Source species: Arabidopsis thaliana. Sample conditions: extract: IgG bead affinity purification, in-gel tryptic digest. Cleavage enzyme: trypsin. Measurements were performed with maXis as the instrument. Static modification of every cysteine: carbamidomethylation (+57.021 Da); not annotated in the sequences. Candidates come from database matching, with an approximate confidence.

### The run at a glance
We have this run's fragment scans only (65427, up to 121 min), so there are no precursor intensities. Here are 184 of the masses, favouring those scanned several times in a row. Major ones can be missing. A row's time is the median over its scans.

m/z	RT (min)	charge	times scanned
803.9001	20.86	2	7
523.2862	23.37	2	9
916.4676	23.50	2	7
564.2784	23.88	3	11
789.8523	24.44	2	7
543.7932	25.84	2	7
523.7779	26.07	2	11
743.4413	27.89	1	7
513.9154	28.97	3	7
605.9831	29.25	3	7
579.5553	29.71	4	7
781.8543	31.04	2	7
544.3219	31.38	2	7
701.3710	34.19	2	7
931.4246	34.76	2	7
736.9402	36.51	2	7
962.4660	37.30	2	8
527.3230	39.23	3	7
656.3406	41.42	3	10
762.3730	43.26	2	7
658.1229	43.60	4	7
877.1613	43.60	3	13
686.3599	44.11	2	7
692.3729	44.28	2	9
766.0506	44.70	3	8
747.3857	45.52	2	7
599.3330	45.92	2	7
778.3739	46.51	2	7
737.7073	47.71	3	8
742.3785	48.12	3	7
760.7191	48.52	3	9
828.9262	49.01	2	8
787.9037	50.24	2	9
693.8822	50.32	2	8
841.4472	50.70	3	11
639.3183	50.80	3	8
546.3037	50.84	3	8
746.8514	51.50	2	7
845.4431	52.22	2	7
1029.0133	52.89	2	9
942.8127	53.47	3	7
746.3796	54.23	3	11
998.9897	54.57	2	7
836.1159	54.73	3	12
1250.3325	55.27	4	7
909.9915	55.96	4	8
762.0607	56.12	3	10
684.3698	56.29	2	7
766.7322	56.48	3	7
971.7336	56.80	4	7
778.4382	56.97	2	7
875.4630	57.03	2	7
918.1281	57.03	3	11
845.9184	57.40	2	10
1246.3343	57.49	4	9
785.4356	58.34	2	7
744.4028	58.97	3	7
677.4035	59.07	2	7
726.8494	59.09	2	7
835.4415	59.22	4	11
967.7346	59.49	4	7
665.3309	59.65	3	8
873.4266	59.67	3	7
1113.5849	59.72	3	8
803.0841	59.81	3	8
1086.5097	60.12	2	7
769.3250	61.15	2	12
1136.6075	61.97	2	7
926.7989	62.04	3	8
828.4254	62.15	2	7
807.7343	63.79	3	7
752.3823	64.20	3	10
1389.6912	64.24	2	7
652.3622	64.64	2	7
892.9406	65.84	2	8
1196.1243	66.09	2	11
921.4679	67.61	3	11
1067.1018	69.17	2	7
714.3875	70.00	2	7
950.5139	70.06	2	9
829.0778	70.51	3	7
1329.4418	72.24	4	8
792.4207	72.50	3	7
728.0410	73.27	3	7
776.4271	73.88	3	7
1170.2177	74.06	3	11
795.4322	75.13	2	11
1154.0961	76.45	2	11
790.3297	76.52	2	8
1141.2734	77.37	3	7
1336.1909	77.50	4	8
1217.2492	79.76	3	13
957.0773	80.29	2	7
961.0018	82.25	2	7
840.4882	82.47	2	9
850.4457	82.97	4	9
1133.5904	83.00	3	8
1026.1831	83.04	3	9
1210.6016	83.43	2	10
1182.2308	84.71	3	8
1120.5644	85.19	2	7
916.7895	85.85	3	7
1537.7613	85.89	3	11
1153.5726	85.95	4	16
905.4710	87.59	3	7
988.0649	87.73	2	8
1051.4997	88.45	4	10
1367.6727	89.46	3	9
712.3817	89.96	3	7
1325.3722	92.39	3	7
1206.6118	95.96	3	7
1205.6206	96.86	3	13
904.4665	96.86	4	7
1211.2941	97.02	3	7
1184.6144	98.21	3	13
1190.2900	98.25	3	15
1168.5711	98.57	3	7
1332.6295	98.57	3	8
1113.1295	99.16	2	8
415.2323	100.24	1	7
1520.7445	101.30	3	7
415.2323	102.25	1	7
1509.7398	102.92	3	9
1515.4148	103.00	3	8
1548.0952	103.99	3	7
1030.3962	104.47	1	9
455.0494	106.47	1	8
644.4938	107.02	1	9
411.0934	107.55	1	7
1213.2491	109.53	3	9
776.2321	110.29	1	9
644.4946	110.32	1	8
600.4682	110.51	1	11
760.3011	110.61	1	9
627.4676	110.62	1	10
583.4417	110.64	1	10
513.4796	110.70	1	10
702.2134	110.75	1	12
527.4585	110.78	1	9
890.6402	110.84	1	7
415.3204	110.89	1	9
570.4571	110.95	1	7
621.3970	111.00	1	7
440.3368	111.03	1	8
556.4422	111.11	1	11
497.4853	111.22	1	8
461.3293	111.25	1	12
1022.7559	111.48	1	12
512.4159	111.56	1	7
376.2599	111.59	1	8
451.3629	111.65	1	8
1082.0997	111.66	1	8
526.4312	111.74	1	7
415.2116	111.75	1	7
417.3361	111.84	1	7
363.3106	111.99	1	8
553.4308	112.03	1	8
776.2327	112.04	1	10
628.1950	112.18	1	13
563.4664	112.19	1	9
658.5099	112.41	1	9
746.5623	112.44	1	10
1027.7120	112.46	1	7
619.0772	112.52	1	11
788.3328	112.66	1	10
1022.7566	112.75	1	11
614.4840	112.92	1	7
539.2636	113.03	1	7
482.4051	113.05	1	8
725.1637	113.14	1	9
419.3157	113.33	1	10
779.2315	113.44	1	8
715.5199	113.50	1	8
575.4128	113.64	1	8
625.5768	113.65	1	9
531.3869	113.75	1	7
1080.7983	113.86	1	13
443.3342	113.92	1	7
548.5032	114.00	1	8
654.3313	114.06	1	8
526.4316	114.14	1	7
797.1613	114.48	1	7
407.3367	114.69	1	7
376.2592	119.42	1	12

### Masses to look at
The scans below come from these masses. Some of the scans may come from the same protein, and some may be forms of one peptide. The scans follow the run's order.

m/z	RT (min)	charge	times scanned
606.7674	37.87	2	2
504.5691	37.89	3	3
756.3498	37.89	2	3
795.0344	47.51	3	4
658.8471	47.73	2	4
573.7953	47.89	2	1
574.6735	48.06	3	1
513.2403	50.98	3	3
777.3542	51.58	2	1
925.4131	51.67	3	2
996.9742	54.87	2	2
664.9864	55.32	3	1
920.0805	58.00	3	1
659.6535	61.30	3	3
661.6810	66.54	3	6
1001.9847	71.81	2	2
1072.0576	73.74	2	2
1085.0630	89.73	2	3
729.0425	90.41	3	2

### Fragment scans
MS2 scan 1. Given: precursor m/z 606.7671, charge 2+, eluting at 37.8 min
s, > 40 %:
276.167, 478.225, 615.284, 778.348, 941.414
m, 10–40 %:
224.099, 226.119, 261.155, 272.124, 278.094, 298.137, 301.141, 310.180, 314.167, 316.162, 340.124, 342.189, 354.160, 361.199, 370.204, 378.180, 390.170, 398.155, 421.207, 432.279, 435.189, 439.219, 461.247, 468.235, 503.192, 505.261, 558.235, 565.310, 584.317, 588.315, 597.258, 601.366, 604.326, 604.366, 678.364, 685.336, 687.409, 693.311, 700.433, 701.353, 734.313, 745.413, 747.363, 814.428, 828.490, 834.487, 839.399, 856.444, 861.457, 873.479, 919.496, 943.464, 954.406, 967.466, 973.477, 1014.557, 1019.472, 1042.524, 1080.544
Top hit: GDVYYHSDTR (0.99)
Protein: 110 kDa U5 small nuclear ribonucleoprotein component CLO (CLO, Q9LNC5)
Annotated peaks: b_3 at 272.124, y_2 at 276.167, int(HSD) at 340.124, b_4 at 435.189, y_4 at 478.225, int(YHSD) at 503.192, y_5 at 615.284, y_6 at 778.348, y_7 at 941.414

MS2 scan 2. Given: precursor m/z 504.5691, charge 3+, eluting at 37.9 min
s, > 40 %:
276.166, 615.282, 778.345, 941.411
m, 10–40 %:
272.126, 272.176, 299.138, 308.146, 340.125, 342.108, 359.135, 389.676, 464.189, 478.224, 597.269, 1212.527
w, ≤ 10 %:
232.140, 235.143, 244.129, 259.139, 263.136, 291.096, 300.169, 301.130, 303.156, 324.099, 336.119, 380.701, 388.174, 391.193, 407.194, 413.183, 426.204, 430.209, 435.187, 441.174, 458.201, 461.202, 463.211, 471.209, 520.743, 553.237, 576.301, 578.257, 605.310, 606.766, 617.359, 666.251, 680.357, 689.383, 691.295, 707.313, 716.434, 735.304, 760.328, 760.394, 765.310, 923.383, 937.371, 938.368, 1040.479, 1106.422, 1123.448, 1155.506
Compared with scan 1, the neutral mass is about 299.17 Da heavier. The peaks in common include that scan's y_2, y_4, y_5, y_6 and y_7.
Top hit: LWGDVYYHSDTR (0.99)
Protein: 110 kDa U5 small nuclear ribonucleoprotein component CLO (CLO, Q9LNC5)
Annotated peaks: int(VY-CO) at 235.143, y_2-NH3 at 259.139, int(VY) at 263.136, int(GDV) at 272.126, a_2 at 272.176, y_2 at 276.166, y_5-H2O^2+ at 299.138, b_2 at 300.169, int(YH) at 301.130, y_5^2+ at 308.146, int(HSD) at 340.125, int(WGD) at 359.135, y_6^2+ at 389.676, y_3 at 391.193, int(VYY) at 426.204, int(GDVY) at 435.187, int(HSDT) at 441.174, int(WGDV) at 458.201, y_4-NH3 at 461.202, int(YYH) at 464.189, y_7^2+ at 471.209, y_4 at 478.224, y_8^2+ at 520.743, y_9^2+ at 578.257, y_5-H2O at 597.269, y_10^2+ at 606.766, y_5 at 615.282, y_11-NH3^2+ at 691.295, y_6 at 778.345, y_7 at 941.411, y_8 at 1040.479, y_9 at 1155.506, y_10 at 1212.527

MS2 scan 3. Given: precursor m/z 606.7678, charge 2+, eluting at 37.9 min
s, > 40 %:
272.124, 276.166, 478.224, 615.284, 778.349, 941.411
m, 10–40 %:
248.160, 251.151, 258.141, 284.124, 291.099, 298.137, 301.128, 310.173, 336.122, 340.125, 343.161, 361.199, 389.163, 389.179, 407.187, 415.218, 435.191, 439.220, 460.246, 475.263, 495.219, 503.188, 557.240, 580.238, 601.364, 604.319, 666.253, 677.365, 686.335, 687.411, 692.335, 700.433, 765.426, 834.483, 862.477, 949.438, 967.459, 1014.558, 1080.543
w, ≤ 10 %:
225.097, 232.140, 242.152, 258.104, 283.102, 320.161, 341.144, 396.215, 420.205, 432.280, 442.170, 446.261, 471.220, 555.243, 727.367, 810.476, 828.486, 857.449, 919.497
Same precursor as scan 1 and at about the same time. Recurring here: scan 1's b_3, b_4, y_2, y_4, y_5, y_6 and y_7.
Top hit: GDVYYHSDTR (0.99)
Protein: 110 kDa U5 small nuclear ribonucleoprotein component CLO (CLO, Q9LNC5)
Annotated peaks: b_3 at 272.124, y_2 at 276.166, int(HSD) at 340.125, b_4 at 435.191, y_4 at 478.224, int(YHSD) at 503.188, b_5-H2O at 580.238, y_5 at 615.284, y_6 at 778.349, y_7 at 941.411

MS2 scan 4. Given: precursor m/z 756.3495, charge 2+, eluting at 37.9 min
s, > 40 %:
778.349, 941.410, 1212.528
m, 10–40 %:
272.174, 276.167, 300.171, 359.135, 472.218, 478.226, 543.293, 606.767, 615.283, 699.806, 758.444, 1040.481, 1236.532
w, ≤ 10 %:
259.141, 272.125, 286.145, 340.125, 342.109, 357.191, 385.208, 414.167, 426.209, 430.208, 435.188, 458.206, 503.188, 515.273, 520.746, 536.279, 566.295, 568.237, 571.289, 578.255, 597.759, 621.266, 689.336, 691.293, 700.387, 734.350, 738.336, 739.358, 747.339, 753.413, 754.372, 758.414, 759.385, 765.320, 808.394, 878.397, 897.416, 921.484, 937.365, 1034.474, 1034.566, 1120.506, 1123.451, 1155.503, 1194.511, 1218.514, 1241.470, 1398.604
The same neutral mass as scan 2, in a different charge state and at about the same time. Recurring here: scan 2's y_6, y_7, y_8, y_8^2+, y_9, y_9^2+, y_10 and y_10^2+.
Top hit: LWGDVYYHSDTR (0.99)
Protein: 110 kDa U5 small nuclear ribonucleoprotein component CLO (CLO, Q9LNC5)
Annotated peaks: y_2-NH3 at 259.141, int(GDV) at 272.125, a_2 at 272.174, y_2 at 276.167, b_2 at 300.171, int(HSD) at 340.125, b_3 at 357.191, int(WGD) at 359.135, int(GDVY) at 435.188, int(WGDV) at 458.206, b_4 at 472.218, y_4 at 478.226, int(YHSD) at 503.188, y_8^2+ at 520.746, a_5 at 543.293, b_5 at 571.289, y_9^2+ at 578.255, y_10-H2O^2+ at 597.759, y_10^2+ at 606.767, y_5 at 615.283, y_11-NH3^2+ at 691.293, y_11^2+ at 699.806, b_6 at 734.350, precursor-H2O^2+ at 747.339, y_6 at 778.349, b_7 at 897.416, y_7 at 941.410, b_8 at 1034.474, y_8 at 1040.481, y_9 at 1155.503, y_10-H2O at 1194.511, y_10 at 1212.528, b_10-H2O at 1218.514, b_10 at 1236.532, y_11 at 1398.604

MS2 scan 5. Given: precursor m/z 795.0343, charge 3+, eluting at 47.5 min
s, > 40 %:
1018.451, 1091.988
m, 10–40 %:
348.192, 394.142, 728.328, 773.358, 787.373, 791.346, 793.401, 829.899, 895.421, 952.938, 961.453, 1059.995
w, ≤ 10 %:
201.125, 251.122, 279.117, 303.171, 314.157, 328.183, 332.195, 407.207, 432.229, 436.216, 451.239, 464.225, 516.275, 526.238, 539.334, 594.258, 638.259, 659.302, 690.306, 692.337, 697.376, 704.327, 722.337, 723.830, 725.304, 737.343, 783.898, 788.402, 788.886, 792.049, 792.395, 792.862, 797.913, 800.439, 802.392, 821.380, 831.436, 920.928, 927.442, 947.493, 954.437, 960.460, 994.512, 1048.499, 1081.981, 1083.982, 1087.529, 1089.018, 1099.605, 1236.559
Top hit: TVFMDMLVEQTHHM(+15.99)STFNAK (0.90)
Protein: 110 kDa U5 small nuclear ribonucleoprotein component CLO (CLO, Q9LNC5)
Annotated peaks: b_2 at 201.125, int(FM-CO) at 251.122, int(FM) at 279.117, y_3 at 332.195, b_3 at 348.192, int(FMD) at 394.142, b_5 at 594.258, y_11^2+ at 659.302, y_12^2+ at 723.830, b_6 at 725.304, y_18^3+ at 728.328, y_13^2+ at 773.358, y_14-NH3^2+ at 821.380, y_14^2+ at 829.899, y_15^2+ at 895.421, y_17^2+ at 1018.451, b_9-H2O at 1048.499, y_18-CH4SO^2+ at 1059.995, y_18^2+ at 1091.988

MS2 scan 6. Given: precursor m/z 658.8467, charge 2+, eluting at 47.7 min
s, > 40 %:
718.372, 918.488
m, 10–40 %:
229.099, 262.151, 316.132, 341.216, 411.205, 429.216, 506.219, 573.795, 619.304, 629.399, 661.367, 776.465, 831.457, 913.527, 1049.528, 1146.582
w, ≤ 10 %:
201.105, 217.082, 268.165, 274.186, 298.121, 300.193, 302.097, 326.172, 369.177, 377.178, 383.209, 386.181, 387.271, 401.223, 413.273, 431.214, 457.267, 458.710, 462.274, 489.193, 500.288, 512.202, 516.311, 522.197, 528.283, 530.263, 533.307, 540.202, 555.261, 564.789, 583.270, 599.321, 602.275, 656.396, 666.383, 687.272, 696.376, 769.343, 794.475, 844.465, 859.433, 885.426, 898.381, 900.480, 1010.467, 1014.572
Top hit: AVPMSLVLEDSR (0.99)
Protein: 110 kDa U5 small nuclear ribonucleoprotein component CLO (CLO, Q9LNC5) (or a close relative)
Annotated peaks: int(PM-CO) at 201.105, int(PM) at 229.099, y_2 at 262.151, b_3 at 268.165, int(PMS-H2O) at 298.121, int(SLV) at 300.193, int(PMS) at 316.132, y_3 at 377.178, int(SLVL) at 413.273, int(PMSL) at 429.216, y_4-NH3 at 489.193, y_4 at 506.219, int(PMSLV) at 528.283, y_10-H2O^2+ at 564.789, y_10^2+ at 573.795, b_6 at 599.321, y_5-NH3 at 602.275, y_5 at 619.304, y_6 at 718.372, y_7 at 831.457, y_8-H2O at 900.480, y_8 at 918.488, y_9 at 1049.528, y_10 at 1146.582

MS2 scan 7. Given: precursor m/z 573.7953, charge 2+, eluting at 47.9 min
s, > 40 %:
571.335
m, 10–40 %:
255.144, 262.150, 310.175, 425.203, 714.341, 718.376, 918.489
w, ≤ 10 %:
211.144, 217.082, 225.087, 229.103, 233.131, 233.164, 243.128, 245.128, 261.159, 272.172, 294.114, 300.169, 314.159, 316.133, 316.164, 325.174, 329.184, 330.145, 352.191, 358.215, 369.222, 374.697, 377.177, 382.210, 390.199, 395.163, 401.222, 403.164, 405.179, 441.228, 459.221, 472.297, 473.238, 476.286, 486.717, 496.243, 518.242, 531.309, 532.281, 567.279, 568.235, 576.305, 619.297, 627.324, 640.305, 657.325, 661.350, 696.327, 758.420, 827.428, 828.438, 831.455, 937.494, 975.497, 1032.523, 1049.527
Against scan 6, this peptide measures about 170.10 Da lighter. The peaks in common include scan 6's y_2, y_3, y_5, y_6, y_7, y_8 and y_9.
Top hit: PMSLVLEDSR (0.98)
Protein: 110 kDa U5 small nuclear ribonucleoprotein component CLO (CLO, Q9LNC5) (or a close relative)
Annotated peaks: b_2 at 229.103, y_2-NH3 at 245.128, y_2 at 262.150, b_3 at 316.133, y_3 at 377.177, y_5 at 619.297, y_6 at 718.376, y_7 at 831.455, y_8 at 918.489, y_9 at 1049.527

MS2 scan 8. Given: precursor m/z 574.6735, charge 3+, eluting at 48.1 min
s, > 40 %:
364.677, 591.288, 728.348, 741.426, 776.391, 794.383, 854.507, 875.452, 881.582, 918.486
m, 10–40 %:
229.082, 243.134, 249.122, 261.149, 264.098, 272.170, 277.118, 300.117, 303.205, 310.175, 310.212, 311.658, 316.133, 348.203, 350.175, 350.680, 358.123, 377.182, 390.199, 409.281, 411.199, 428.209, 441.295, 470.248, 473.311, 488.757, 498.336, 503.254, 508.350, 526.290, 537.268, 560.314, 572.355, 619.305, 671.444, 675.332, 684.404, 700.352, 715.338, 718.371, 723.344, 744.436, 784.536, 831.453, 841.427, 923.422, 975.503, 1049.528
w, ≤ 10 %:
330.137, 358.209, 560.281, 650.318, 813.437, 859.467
Top hit: (+26.02)-HAIQDHLPIVVVINK (0.85)
Protein: 110 kDa U5 small nuclear ribonucleoprotein component CLO (CLO, Q9LNC5) (or a close relative)
Annotated peaks: int(PIV) at 310.212, b_3 at 348.203, b_6^2+ at 364.677, int(PIVV) at 409.281, y_8^2+ at 441.295, y_4 at 473.311, int(PIVVV) at 508.350, b_9^2+ at 526.290, b_5 at 591.288, y_6 at 671.444, a_6 at 700.352, b_6 at 728.348, y_7 at 784.536, a_7 at 813.437, b_7 at 841.427, y_8 at 881.582

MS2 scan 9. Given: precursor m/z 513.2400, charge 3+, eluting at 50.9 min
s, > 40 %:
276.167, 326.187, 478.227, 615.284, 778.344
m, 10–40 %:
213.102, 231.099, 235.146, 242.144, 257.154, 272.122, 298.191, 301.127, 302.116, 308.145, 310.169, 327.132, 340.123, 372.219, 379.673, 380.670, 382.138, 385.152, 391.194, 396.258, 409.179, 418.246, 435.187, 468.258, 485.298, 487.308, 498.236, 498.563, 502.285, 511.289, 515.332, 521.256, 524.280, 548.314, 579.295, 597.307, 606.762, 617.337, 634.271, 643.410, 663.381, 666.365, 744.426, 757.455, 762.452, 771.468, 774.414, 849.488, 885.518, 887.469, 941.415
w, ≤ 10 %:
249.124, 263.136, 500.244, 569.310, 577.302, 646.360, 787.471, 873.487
Against scan 2, the neutral mass is about 26.01 Da heavier. The peaks in common include scan 2's y_2, y_3, y_4, y_5, y_5^2+, y_6, y_7 and y_10^2+. Moved by the same mass: scan 2's b_2 to 326.187.
Top hit: (+26.02)-LWGDVYYHSDTR (0.75)
Protein: 110 kDa U5 small nuclear ribonucleoprotein component CLO (CLO, Q9LNC5), if the peptide is right
Annotated peaks: y_4-NH3^2+ at 231.099, int(GDV) at 272.122, y_2 at 276.167, a_2 at 298.191, y_5^2+ at 308.145, b_2 at 326.187, int(YY) at 327.132, int(HSD) at 340.123, y_6-H2O^2+ at 380.670, y_3 at 391.194, int(GDVY) at 435.187, y_4 at 478.227, b_4 at 498.236, a_5 at 569.310, b_5-H2O at 579.295, b_5 at 597.307, y_10^2+ at 606.762, y_5 at 615.284, y_6 at 778.344, y_7 at 941.415

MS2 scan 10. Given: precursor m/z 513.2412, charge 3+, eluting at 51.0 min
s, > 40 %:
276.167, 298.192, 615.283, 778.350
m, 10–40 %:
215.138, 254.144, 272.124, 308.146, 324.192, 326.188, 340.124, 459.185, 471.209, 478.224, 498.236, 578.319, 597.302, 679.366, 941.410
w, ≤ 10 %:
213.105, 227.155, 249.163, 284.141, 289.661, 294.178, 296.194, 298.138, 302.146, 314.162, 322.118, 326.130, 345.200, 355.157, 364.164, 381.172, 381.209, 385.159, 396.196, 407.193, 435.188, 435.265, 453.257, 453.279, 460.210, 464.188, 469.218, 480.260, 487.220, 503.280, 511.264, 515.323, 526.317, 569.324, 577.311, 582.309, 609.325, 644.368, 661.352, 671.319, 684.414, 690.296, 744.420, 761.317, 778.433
Against scan 2, the neutral mass is about 26.02 Da heavier. The peaks in common include scan 2's y_2, y_4, y_5, y_5^2+, y_6, y_7 and y_7^2+. Shifted by that mass: that scan's b_2 to 326.188.
Top hit: (+26.02)-LWGDVYYHSDTR (0.85)
Protein: 110 kDa U5 small nuclear ribonucleoprotein component CLO (CLO, Q9LNC5)
Annotated peaks: int(GDV) at 272.124, y_2 at 276.167, a_2 at 298.192, y_5^2+ at 308.146, int(HSD-H2O) at 322.118, b_2 at 326.188, int(HSD) at 340.124, int(GDVY) at 435.188, y_4-H2O at 460.210, y_7^2+ at 471.209, y_4 at 478.224, b_4 at 498.236, b_5 at 597.302, y_5 at 615.283, y_6-NH3 at 761.317, y_6 at 778.350, y_7 at 941.410

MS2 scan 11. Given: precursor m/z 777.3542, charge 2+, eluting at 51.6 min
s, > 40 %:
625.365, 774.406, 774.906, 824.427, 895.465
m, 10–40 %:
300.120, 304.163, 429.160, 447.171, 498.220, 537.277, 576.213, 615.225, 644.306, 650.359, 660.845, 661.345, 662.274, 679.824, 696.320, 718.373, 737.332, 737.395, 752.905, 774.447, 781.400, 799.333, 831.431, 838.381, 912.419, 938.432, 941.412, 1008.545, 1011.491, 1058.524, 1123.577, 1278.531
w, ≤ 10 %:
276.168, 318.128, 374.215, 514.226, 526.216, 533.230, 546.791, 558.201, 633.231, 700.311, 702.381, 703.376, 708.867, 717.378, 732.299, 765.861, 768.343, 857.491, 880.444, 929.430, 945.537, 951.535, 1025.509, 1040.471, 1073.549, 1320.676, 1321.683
Top hit: unassigned

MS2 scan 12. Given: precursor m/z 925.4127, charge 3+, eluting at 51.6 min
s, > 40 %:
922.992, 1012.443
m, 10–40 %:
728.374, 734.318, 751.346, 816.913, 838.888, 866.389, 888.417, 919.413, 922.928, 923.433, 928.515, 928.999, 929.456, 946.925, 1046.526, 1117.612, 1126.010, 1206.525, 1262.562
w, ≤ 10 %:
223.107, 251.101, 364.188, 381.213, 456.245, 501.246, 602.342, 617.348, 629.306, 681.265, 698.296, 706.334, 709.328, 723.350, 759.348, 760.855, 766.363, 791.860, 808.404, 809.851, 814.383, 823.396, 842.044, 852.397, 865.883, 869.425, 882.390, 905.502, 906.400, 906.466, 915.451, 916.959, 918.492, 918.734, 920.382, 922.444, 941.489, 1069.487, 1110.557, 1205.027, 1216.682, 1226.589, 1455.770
Top hit: SYLCNIMDTPGHVNFSDEM(+15.99)TASLR (0.90)
Protein: 110 kDa U5 small nuclear ribonucleoprotein component CLO (CLO, Q9LNC5)
Annotated peaks: a_2 at 223.107, b_2 at 251.101, b_3 at 364.188, int(LCNI) at 501.246, a_6 at 723.350, b_6-NH3 at 734.318, b_6 at 751.346, y_7 at 823.396, y_15^2+ at 838.888, y_22^3+ at 842.044, b_15-H2O^2+ at 866.389, b_7 at 882.390, precursor-H2O^3+ at 919.413, y_17^2+ at 946.925, y_18^2+ at 1012.443, y_20^2+ at 1126.010, y_22^2+ at 1262.562

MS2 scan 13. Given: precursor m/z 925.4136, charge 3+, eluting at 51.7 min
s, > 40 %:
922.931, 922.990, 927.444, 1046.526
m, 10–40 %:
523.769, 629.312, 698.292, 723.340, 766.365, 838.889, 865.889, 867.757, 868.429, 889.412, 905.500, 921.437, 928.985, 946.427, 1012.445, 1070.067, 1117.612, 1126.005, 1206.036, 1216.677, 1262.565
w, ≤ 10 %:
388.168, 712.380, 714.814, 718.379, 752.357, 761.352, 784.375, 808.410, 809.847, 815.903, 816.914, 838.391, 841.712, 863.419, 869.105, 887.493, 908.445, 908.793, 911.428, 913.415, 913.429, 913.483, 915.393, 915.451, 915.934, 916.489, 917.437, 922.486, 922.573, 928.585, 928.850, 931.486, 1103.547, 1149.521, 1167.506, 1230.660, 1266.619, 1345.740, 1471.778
Same precursor as scan 12 and at about the same time. Recurring here: that scan's y_15^2+, y_18^2+, y_20^2+ and y_22^2+.
Top hit: SYLCNIMDTPGHVNFSDEM(+15.99)TASLR (0.90)
Protein: 110 kDa U5 small nuclear ribonucleoprotein component CLO (CLO, Q9LNC5)
Annotated peaks: y_15^2+ at 838.889, y_16^2+ at 889.412, y_18^2+ at 1012.445, y_20^2+ at 1126.005, y_21^2+ at 1206.036, y_22^2+ at 1262.565

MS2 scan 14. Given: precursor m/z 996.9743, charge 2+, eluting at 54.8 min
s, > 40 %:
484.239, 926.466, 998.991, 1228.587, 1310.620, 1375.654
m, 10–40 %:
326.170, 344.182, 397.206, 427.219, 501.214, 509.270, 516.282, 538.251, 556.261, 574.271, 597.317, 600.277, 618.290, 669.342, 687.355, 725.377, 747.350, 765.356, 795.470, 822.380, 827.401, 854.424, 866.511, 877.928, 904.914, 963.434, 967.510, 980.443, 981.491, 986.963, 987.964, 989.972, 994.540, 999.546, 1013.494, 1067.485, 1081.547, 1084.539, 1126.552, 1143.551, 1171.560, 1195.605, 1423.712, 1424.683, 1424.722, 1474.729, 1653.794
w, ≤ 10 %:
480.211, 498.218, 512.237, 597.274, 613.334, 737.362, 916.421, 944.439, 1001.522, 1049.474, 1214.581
Top hit: LACSSVFGSASGFTDM(+15.99)LVK (0.90)
Protein: 110 kDa U5 small nuclear ribonucleoprotein component CLO (CLO, Q9LNC5) (or a close relative)
Annotated peaks: b_5-H2O at 501.214, b_6-H2O at 600.277, b_6 at 618.290, a_7 at 737.362, b_7-H2O at 747.350, b_7 at 765.356, b_8 at 822.380, y_17^2+ at 904.914, y_8 at 926.466, b_10 at 980.443, precursor-H2O^2+ at 987.964, y_9 at 1013.494, b_11-H2O at 1049.474, b_11 at 1067.485, y_10 at 1084.539, y_11 at 1171.560, y_12 at 1228.587, y_13 at 1375.654, y_14 at 1474.729

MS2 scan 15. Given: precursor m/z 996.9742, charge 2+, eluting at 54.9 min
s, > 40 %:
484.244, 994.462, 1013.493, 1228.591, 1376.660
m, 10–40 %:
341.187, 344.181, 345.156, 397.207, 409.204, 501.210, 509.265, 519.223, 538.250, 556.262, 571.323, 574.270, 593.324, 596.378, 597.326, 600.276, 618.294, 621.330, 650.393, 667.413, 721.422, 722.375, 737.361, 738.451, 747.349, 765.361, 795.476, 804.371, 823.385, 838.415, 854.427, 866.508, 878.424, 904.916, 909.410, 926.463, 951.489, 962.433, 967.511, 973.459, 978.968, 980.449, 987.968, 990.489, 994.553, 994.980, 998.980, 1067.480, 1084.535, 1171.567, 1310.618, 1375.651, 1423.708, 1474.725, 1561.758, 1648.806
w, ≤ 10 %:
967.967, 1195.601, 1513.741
The same precursor as scan 14 and at about the same time. Shared peaks include scan 14's y_8, y_9, y_10, y_11, y_12, y_13, y_14 and y_17^2+.
Top hit: LACSSVFGSASGFTDM(+15.99)LVK (0.99)
Protein: 110 kDa U5 small nuclear ribonucleoprotein component CLO (CLO, Q9LNC5) (or a close relative)
Annotated peaks: b_3 at 345.156, b_5-H2O at 501.210, b_5 at 519.223, b_6-H2O at 600.276, b_6 at 618.294, y_5 at 621.330, y_6 at 722.375, a_7 at 737.361, b_7-H2O at 747.349, b_7 at 765.361, b_8-H2O at 804.371, y_17^2+ at 904.916, b_9 at 909.410, y_8 at 926.463, b_10-H2O at 962.433, b_10 at 980.449, precursor-H2O^2+ at 987.968, y_9 at 1013.493, b_11 at 1067.480, y_10 at 1084.535, y_11 at 1171.567, y_12 at 1228.591, y_13 at 1375.651, y_13 iso1 at 1376.660, y_14 at 1474.725, y_15 at 1561.758, y_16 at 1648.806

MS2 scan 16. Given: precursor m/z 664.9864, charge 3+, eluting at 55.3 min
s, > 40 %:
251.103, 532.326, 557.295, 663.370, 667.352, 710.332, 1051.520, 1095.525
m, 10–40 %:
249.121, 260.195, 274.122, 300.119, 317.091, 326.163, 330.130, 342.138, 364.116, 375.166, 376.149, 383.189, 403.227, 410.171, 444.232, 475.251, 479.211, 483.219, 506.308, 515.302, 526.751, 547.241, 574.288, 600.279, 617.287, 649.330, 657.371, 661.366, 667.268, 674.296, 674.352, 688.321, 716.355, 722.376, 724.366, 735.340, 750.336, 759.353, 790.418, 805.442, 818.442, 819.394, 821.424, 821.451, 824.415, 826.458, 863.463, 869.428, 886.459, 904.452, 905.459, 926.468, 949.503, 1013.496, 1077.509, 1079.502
Same neutral mass as scan 15, in a different charge state and at about the same time. Shared peaks include scan 15's y_6, y_8 and y_9.
Top hit: LACSSVFGSASGFTDM(+15.99)LVK (0.90)
Protein: 110 kDa U5 small nuclear ribonucleoprotein component CLO (CLO, Q9LNC5) (or a close relative)
Annotated peaks: y_4 at 506.308, b_6-H2O at 600.279, y_13^2+ at 688.321, y_6 at 722.376, y_7-CH4SO at 805.442, y_7 at 869.428, y_8 at 926.468, y_9-CH4SO at 949.503, y_9 at 1013.496

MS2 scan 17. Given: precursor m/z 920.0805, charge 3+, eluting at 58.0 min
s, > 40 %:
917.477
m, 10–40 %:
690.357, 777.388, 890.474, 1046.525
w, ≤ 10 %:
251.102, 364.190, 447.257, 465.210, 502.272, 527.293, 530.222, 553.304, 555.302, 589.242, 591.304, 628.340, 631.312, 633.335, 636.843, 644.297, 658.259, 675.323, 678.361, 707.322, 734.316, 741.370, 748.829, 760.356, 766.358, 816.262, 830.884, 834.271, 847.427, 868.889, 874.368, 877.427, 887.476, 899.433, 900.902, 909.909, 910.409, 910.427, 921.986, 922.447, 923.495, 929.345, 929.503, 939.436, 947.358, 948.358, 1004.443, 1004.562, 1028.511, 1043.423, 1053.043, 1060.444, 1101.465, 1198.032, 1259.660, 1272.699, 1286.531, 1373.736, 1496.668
Relative to scan 12, the neutral mass is about 16.00 Da lighter. Shared peaks include scan 12's b_2 and b_3. Shifted by that mass, divided by the ion's charge: that scan's y_15^2+ to 830.884, y_18^2+ to 1004.443.
Top hit: SYLCNIMDTPGHVNFSDEMTASLR (0.90)
Protein: 110 kDa U5 small nuclear ribonucleoprotein component CLO (CLO, Q9LNC5)
Annotated peaks: b_2 at 251.102, b_3 at 364.190, y_6 at 678.361, b_6-NH3 at 734.316, y_15^2+ at 830.884, b_16-H2O^2+ at 909.909, b_16-NH3^2+ at 910.409, y_8 at 922.447, y_18^2+ at 1004.443, y_21^2+ at 1198.032

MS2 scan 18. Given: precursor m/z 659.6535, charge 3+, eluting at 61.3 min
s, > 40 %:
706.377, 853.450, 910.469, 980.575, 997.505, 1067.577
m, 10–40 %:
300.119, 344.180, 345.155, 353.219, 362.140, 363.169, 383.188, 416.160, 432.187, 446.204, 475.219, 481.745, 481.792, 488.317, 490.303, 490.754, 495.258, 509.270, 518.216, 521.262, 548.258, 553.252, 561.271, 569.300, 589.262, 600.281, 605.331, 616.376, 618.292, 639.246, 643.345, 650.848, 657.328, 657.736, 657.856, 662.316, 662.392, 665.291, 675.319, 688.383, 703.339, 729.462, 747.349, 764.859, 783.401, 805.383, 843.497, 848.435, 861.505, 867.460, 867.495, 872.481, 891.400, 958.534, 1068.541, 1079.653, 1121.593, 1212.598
Compared with scan 15, this peptide measures about 16.00 Da lighter. Shared peaks include scan 15's b_3 and b_6. Moved by the same mass: scan 15's y_5 to 605.331, y_6 to 706.377, y_8 to 910.469, y_9 to 997.505, y_10 to 1068.541.
Top hit: LACSSVFGSASGFTDMLVK (0.99)
Protein: 110 kDa U5 small nuclear ribonucleoprotein component CLO (CLO, Q9LNC5) (or a close relative)
Annotated peaks: b_3 at 345.155, b_4 at 432.187, y_4 at 490.303, b_6-H2O at 600.281, y_5 at 605.331, b_6 at 618.292, y_6-H2O at 688.383, y_6 at 706.377, b_7-H2O at 747.349, y_15-NH3^2+ at 764.859, y_7 at 853.450, b_9-H2O at 891.400, y_8 at 910.469, y_9 at 997.505, y_10 at 1068.541, y_12 at 1212.598

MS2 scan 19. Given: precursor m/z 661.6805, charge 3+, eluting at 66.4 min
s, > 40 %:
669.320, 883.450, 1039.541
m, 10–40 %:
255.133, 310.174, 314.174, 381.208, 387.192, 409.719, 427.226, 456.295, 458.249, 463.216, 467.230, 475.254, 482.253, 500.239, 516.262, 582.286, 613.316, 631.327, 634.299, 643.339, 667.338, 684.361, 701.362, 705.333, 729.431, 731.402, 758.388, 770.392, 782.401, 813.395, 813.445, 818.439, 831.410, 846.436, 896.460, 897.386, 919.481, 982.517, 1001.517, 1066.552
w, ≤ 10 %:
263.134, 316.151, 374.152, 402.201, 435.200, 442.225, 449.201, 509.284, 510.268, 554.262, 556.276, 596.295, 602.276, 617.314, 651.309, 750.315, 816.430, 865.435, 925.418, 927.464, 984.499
Top hit: SVETTLAELGVTLSNSAYK (0.99)
Protein: 110 kDa U5 small nuclear ribonucleoprotein component CLO (CLO, Q9LNC5) (or a close relative)
Annotated peaks: y_2 at 310.174, b_3 at 316.151, y_3 at 381.208, int(LSNS) at 402.201, y_8^2+ at 442.225, b_5-H2O at 500.239, y_5 at 582.286, b_6-H2O at 613.316, b_6 at 631.327, y_6-H2O at 651.309, y_6 at 669.320, b_7-H2O at 684.361, y_7 at 782.401, b_8-H2O at 813.395, b_8 at 831.410, y_8-H2O at 865.435, y_8 at 883.450, y_9 at 982.517, b_10 at 1001.517, y_10 at 1039.541

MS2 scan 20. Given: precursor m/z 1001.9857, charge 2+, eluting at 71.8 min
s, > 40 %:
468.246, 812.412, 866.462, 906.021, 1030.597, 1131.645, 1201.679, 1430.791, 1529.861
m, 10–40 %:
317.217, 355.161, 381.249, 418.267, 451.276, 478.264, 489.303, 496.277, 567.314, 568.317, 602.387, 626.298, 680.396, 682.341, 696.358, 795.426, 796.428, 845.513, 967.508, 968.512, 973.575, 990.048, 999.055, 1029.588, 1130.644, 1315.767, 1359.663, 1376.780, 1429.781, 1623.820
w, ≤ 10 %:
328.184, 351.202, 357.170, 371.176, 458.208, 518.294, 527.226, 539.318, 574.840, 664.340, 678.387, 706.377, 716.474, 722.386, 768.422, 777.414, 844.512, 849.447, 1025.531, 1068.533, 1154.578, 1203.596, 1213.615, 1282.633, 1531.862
Top hit: (+26.02)-LACSSVFGSASGFTDMLVK (0.40)
Protein: 110 kDa U5 small nuclear ribonucleoprotein component CLO (CLO, Q9LNC5) (or a close relative), if the peptide is right
Annotated peaks: b_3 at 371.176, b_4 at 458.208, b_5-H2O at 527.226, b_6-H2O at 626.298, y_6 at 706.377, y_10 at 1068.533, y_13 at 1359.663

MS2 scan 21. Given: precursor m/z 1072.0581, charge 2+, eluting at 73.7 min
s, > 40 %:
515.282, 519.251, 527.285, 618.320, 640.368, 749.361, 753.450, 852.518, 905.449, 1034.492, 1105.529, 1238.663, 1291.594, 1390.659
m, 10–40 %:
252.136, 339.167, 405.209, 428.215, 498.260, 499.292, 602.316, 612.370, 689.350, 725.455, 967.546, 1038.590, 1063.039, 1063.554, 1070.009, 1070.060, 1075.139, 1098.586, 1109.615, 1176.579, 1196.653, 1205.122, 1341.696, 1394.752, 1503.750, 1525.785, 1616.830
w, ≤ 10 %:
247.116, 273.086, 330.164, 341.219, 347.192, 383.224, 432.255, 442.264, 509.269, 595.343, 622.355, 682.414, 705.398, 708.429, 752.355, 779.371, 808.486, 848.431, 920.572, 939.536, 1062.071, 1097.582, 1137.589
Top hit: LADGAVLIVDAAEGVMVNTER (0.99)
Protein: 110 kDa U5 small nuclear ribonucleoprotein component CLO (CLO, Q9LNC5)
Annotated peaks: b_4-H2O at 339.167, int(GAVL) at 341.219, y_3 at 405.209, b_5 at 428.215, b_6-H2O at 509.269, y_4 at 519.251, b_6 at 527.285, a_7 at 612.370, y_5 at 618.320, b_7-H2O at 622.355, b_7 at 640.368, a_8 at 725.455, y_6 at 749.361, b_8 at 753.450, y_7 at 848.431, b_9 at 852.518, y_8 at 905.449, b_10 at 967.546, y_9 at 1034.492, b_11 at 1038.590, y_10 at 1105.529, b_12 at 1109.615, b_13 at 1238.663, y_12 at 1291.594, y_13 at 1390.659, b_15 at 1394.752, y_14 at 1503.750, b_16 at 1525.785, y_15 at 1616.830

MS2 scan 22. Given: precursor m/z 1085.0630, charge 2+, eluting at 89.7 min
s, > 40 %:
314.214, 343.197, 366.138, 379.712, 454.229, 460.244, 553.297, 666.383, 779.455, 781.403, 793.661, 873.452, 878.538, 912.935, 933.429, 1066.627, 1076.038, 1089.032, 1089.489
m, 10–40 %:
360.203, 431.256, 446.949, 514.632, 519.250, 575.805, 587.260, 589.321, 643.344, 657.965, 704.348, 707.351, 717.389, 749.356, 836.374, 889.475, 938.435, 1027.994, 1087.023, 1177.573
Top hit: (+26.02)-LADGAVLIVDAAEGVMVNTER (0.40)
Protein: 110 kDa U5 small nuclear ribonucleoprotein component CLO (CLO, Q9LNC5), if the peptide is right
Annotated peaks: b_5 at 454.229, y_4 at 519.250, b_6 at 553.297, b_7 at 666.383, y_6 at 749.356, b_8 at 779.455, b_9 at 878.538, precursor-H2O^2+ at 1076.038

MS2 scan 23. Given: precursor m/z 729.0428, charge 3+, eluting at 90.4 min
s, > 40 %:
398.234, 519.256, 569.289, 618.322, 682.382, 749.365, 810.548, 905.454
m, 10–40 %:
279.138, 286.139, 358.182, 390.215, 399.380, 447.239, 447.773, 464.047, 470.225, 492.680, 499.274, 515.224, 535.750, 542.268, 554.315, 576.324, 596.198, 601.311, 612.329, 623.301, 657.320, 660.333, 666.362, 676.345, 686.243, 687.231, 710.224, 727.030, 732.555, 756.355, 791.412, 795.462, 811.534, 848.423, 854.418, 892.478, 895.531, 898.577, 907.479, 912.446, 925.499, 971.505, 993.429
Top hit: (+42.01)-LADGAVLIVDAAEGVMVNTER (0.35)
Protein: 110 kDa U5 small nuclear ribonucleoprotein component CLO (CLO, Q9LNC5), if the peptide is right
Annotated peaks: int(VDA) at 286.139, b_5 at 470.225, y_4 at 519.256, b_6 at 569.289, y_5 at 618.322, b_7 at 682.382, y_6 at 749.365, b_8 at 795.462, y_7 at 848.423, y_8 at 905.454

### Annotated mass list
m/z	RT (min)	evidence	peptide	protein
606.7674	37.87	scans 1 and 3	GDVYYHSDTR	CLO
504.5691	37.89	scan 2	LWGDVYYHSDTR	CLO
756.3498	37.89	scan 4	LWGDVYYHSDTR	CLO
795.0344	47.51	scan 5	TVFMDMLVEQTHHM(+15.99)STFNAK	CLO
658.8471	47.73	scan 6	AVPMSLVLEDSR	CLO (or a close relative)
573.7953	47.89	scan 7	PMSLVLEDSR	CLO (or a close relative)
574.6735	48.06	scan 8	(+26.02)-HAIQDHLPIVVVINK	CLO (or a close relative)
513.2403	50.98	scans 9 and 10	(+26.02)-LWGDVYYHSDTR	CLO
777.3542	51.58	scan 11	unlabelled	-
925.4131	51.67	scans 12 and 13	SYLCNIMDTPGHVNFSDEM(+15.99)TASLR	CLO
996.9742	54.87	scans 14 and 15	LACSSVFGSASGFTDM(+15.99)LVK	CLO (or a close relative)
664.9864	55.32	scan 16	LACSSVFGSASGFTDM(+15.99)LVK	CLO (or a close relative)
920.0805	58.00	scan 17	SYLCNIMDTPGHVNFSDEMTASLR	CLO
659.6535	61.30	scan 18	LACSSVFGSASGFTDMLVK	CLO (or a close relative)
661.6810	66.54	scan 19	SVETTLAELGVTLSNSAYK	CLO (or a close relative)
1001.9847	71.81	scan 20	(+26.02)-LACSSVFGSASGFTDMLVK (only a guess)	CLO (or a close relative), if the peptide is right
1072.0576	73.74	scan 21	LADGAVLIVDAAEGVMVNTER	CLO
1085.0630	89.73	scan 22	(+26.02)-LADGAVLIVDAAEGVMVNTER (only a guess)	CLO, if the peptide is right
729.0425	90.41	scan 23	(+42.01)-LADGAVLIVDAAEGVMVNTER (only a guess)	CLO, if the peptide is right

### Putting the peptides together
- Scans 1, 2, 3, 4, 5, 6, 7, 8, 10, 12, 13, 14, 15, 16, 17, 18, 19 and 21: 10 peptides of 110 kDa U5 small nuclear ribonucleoprotein component CLO (CLO, Q9LNC5). These scans cover residues 152-171, 194-205, 208-252, 256-270, 357-368, 405-423 and 432-450 of its 987 residues. 5 of the peptides could also come from a close relative. Scans 9, 20, 22 and 23 may belong here too.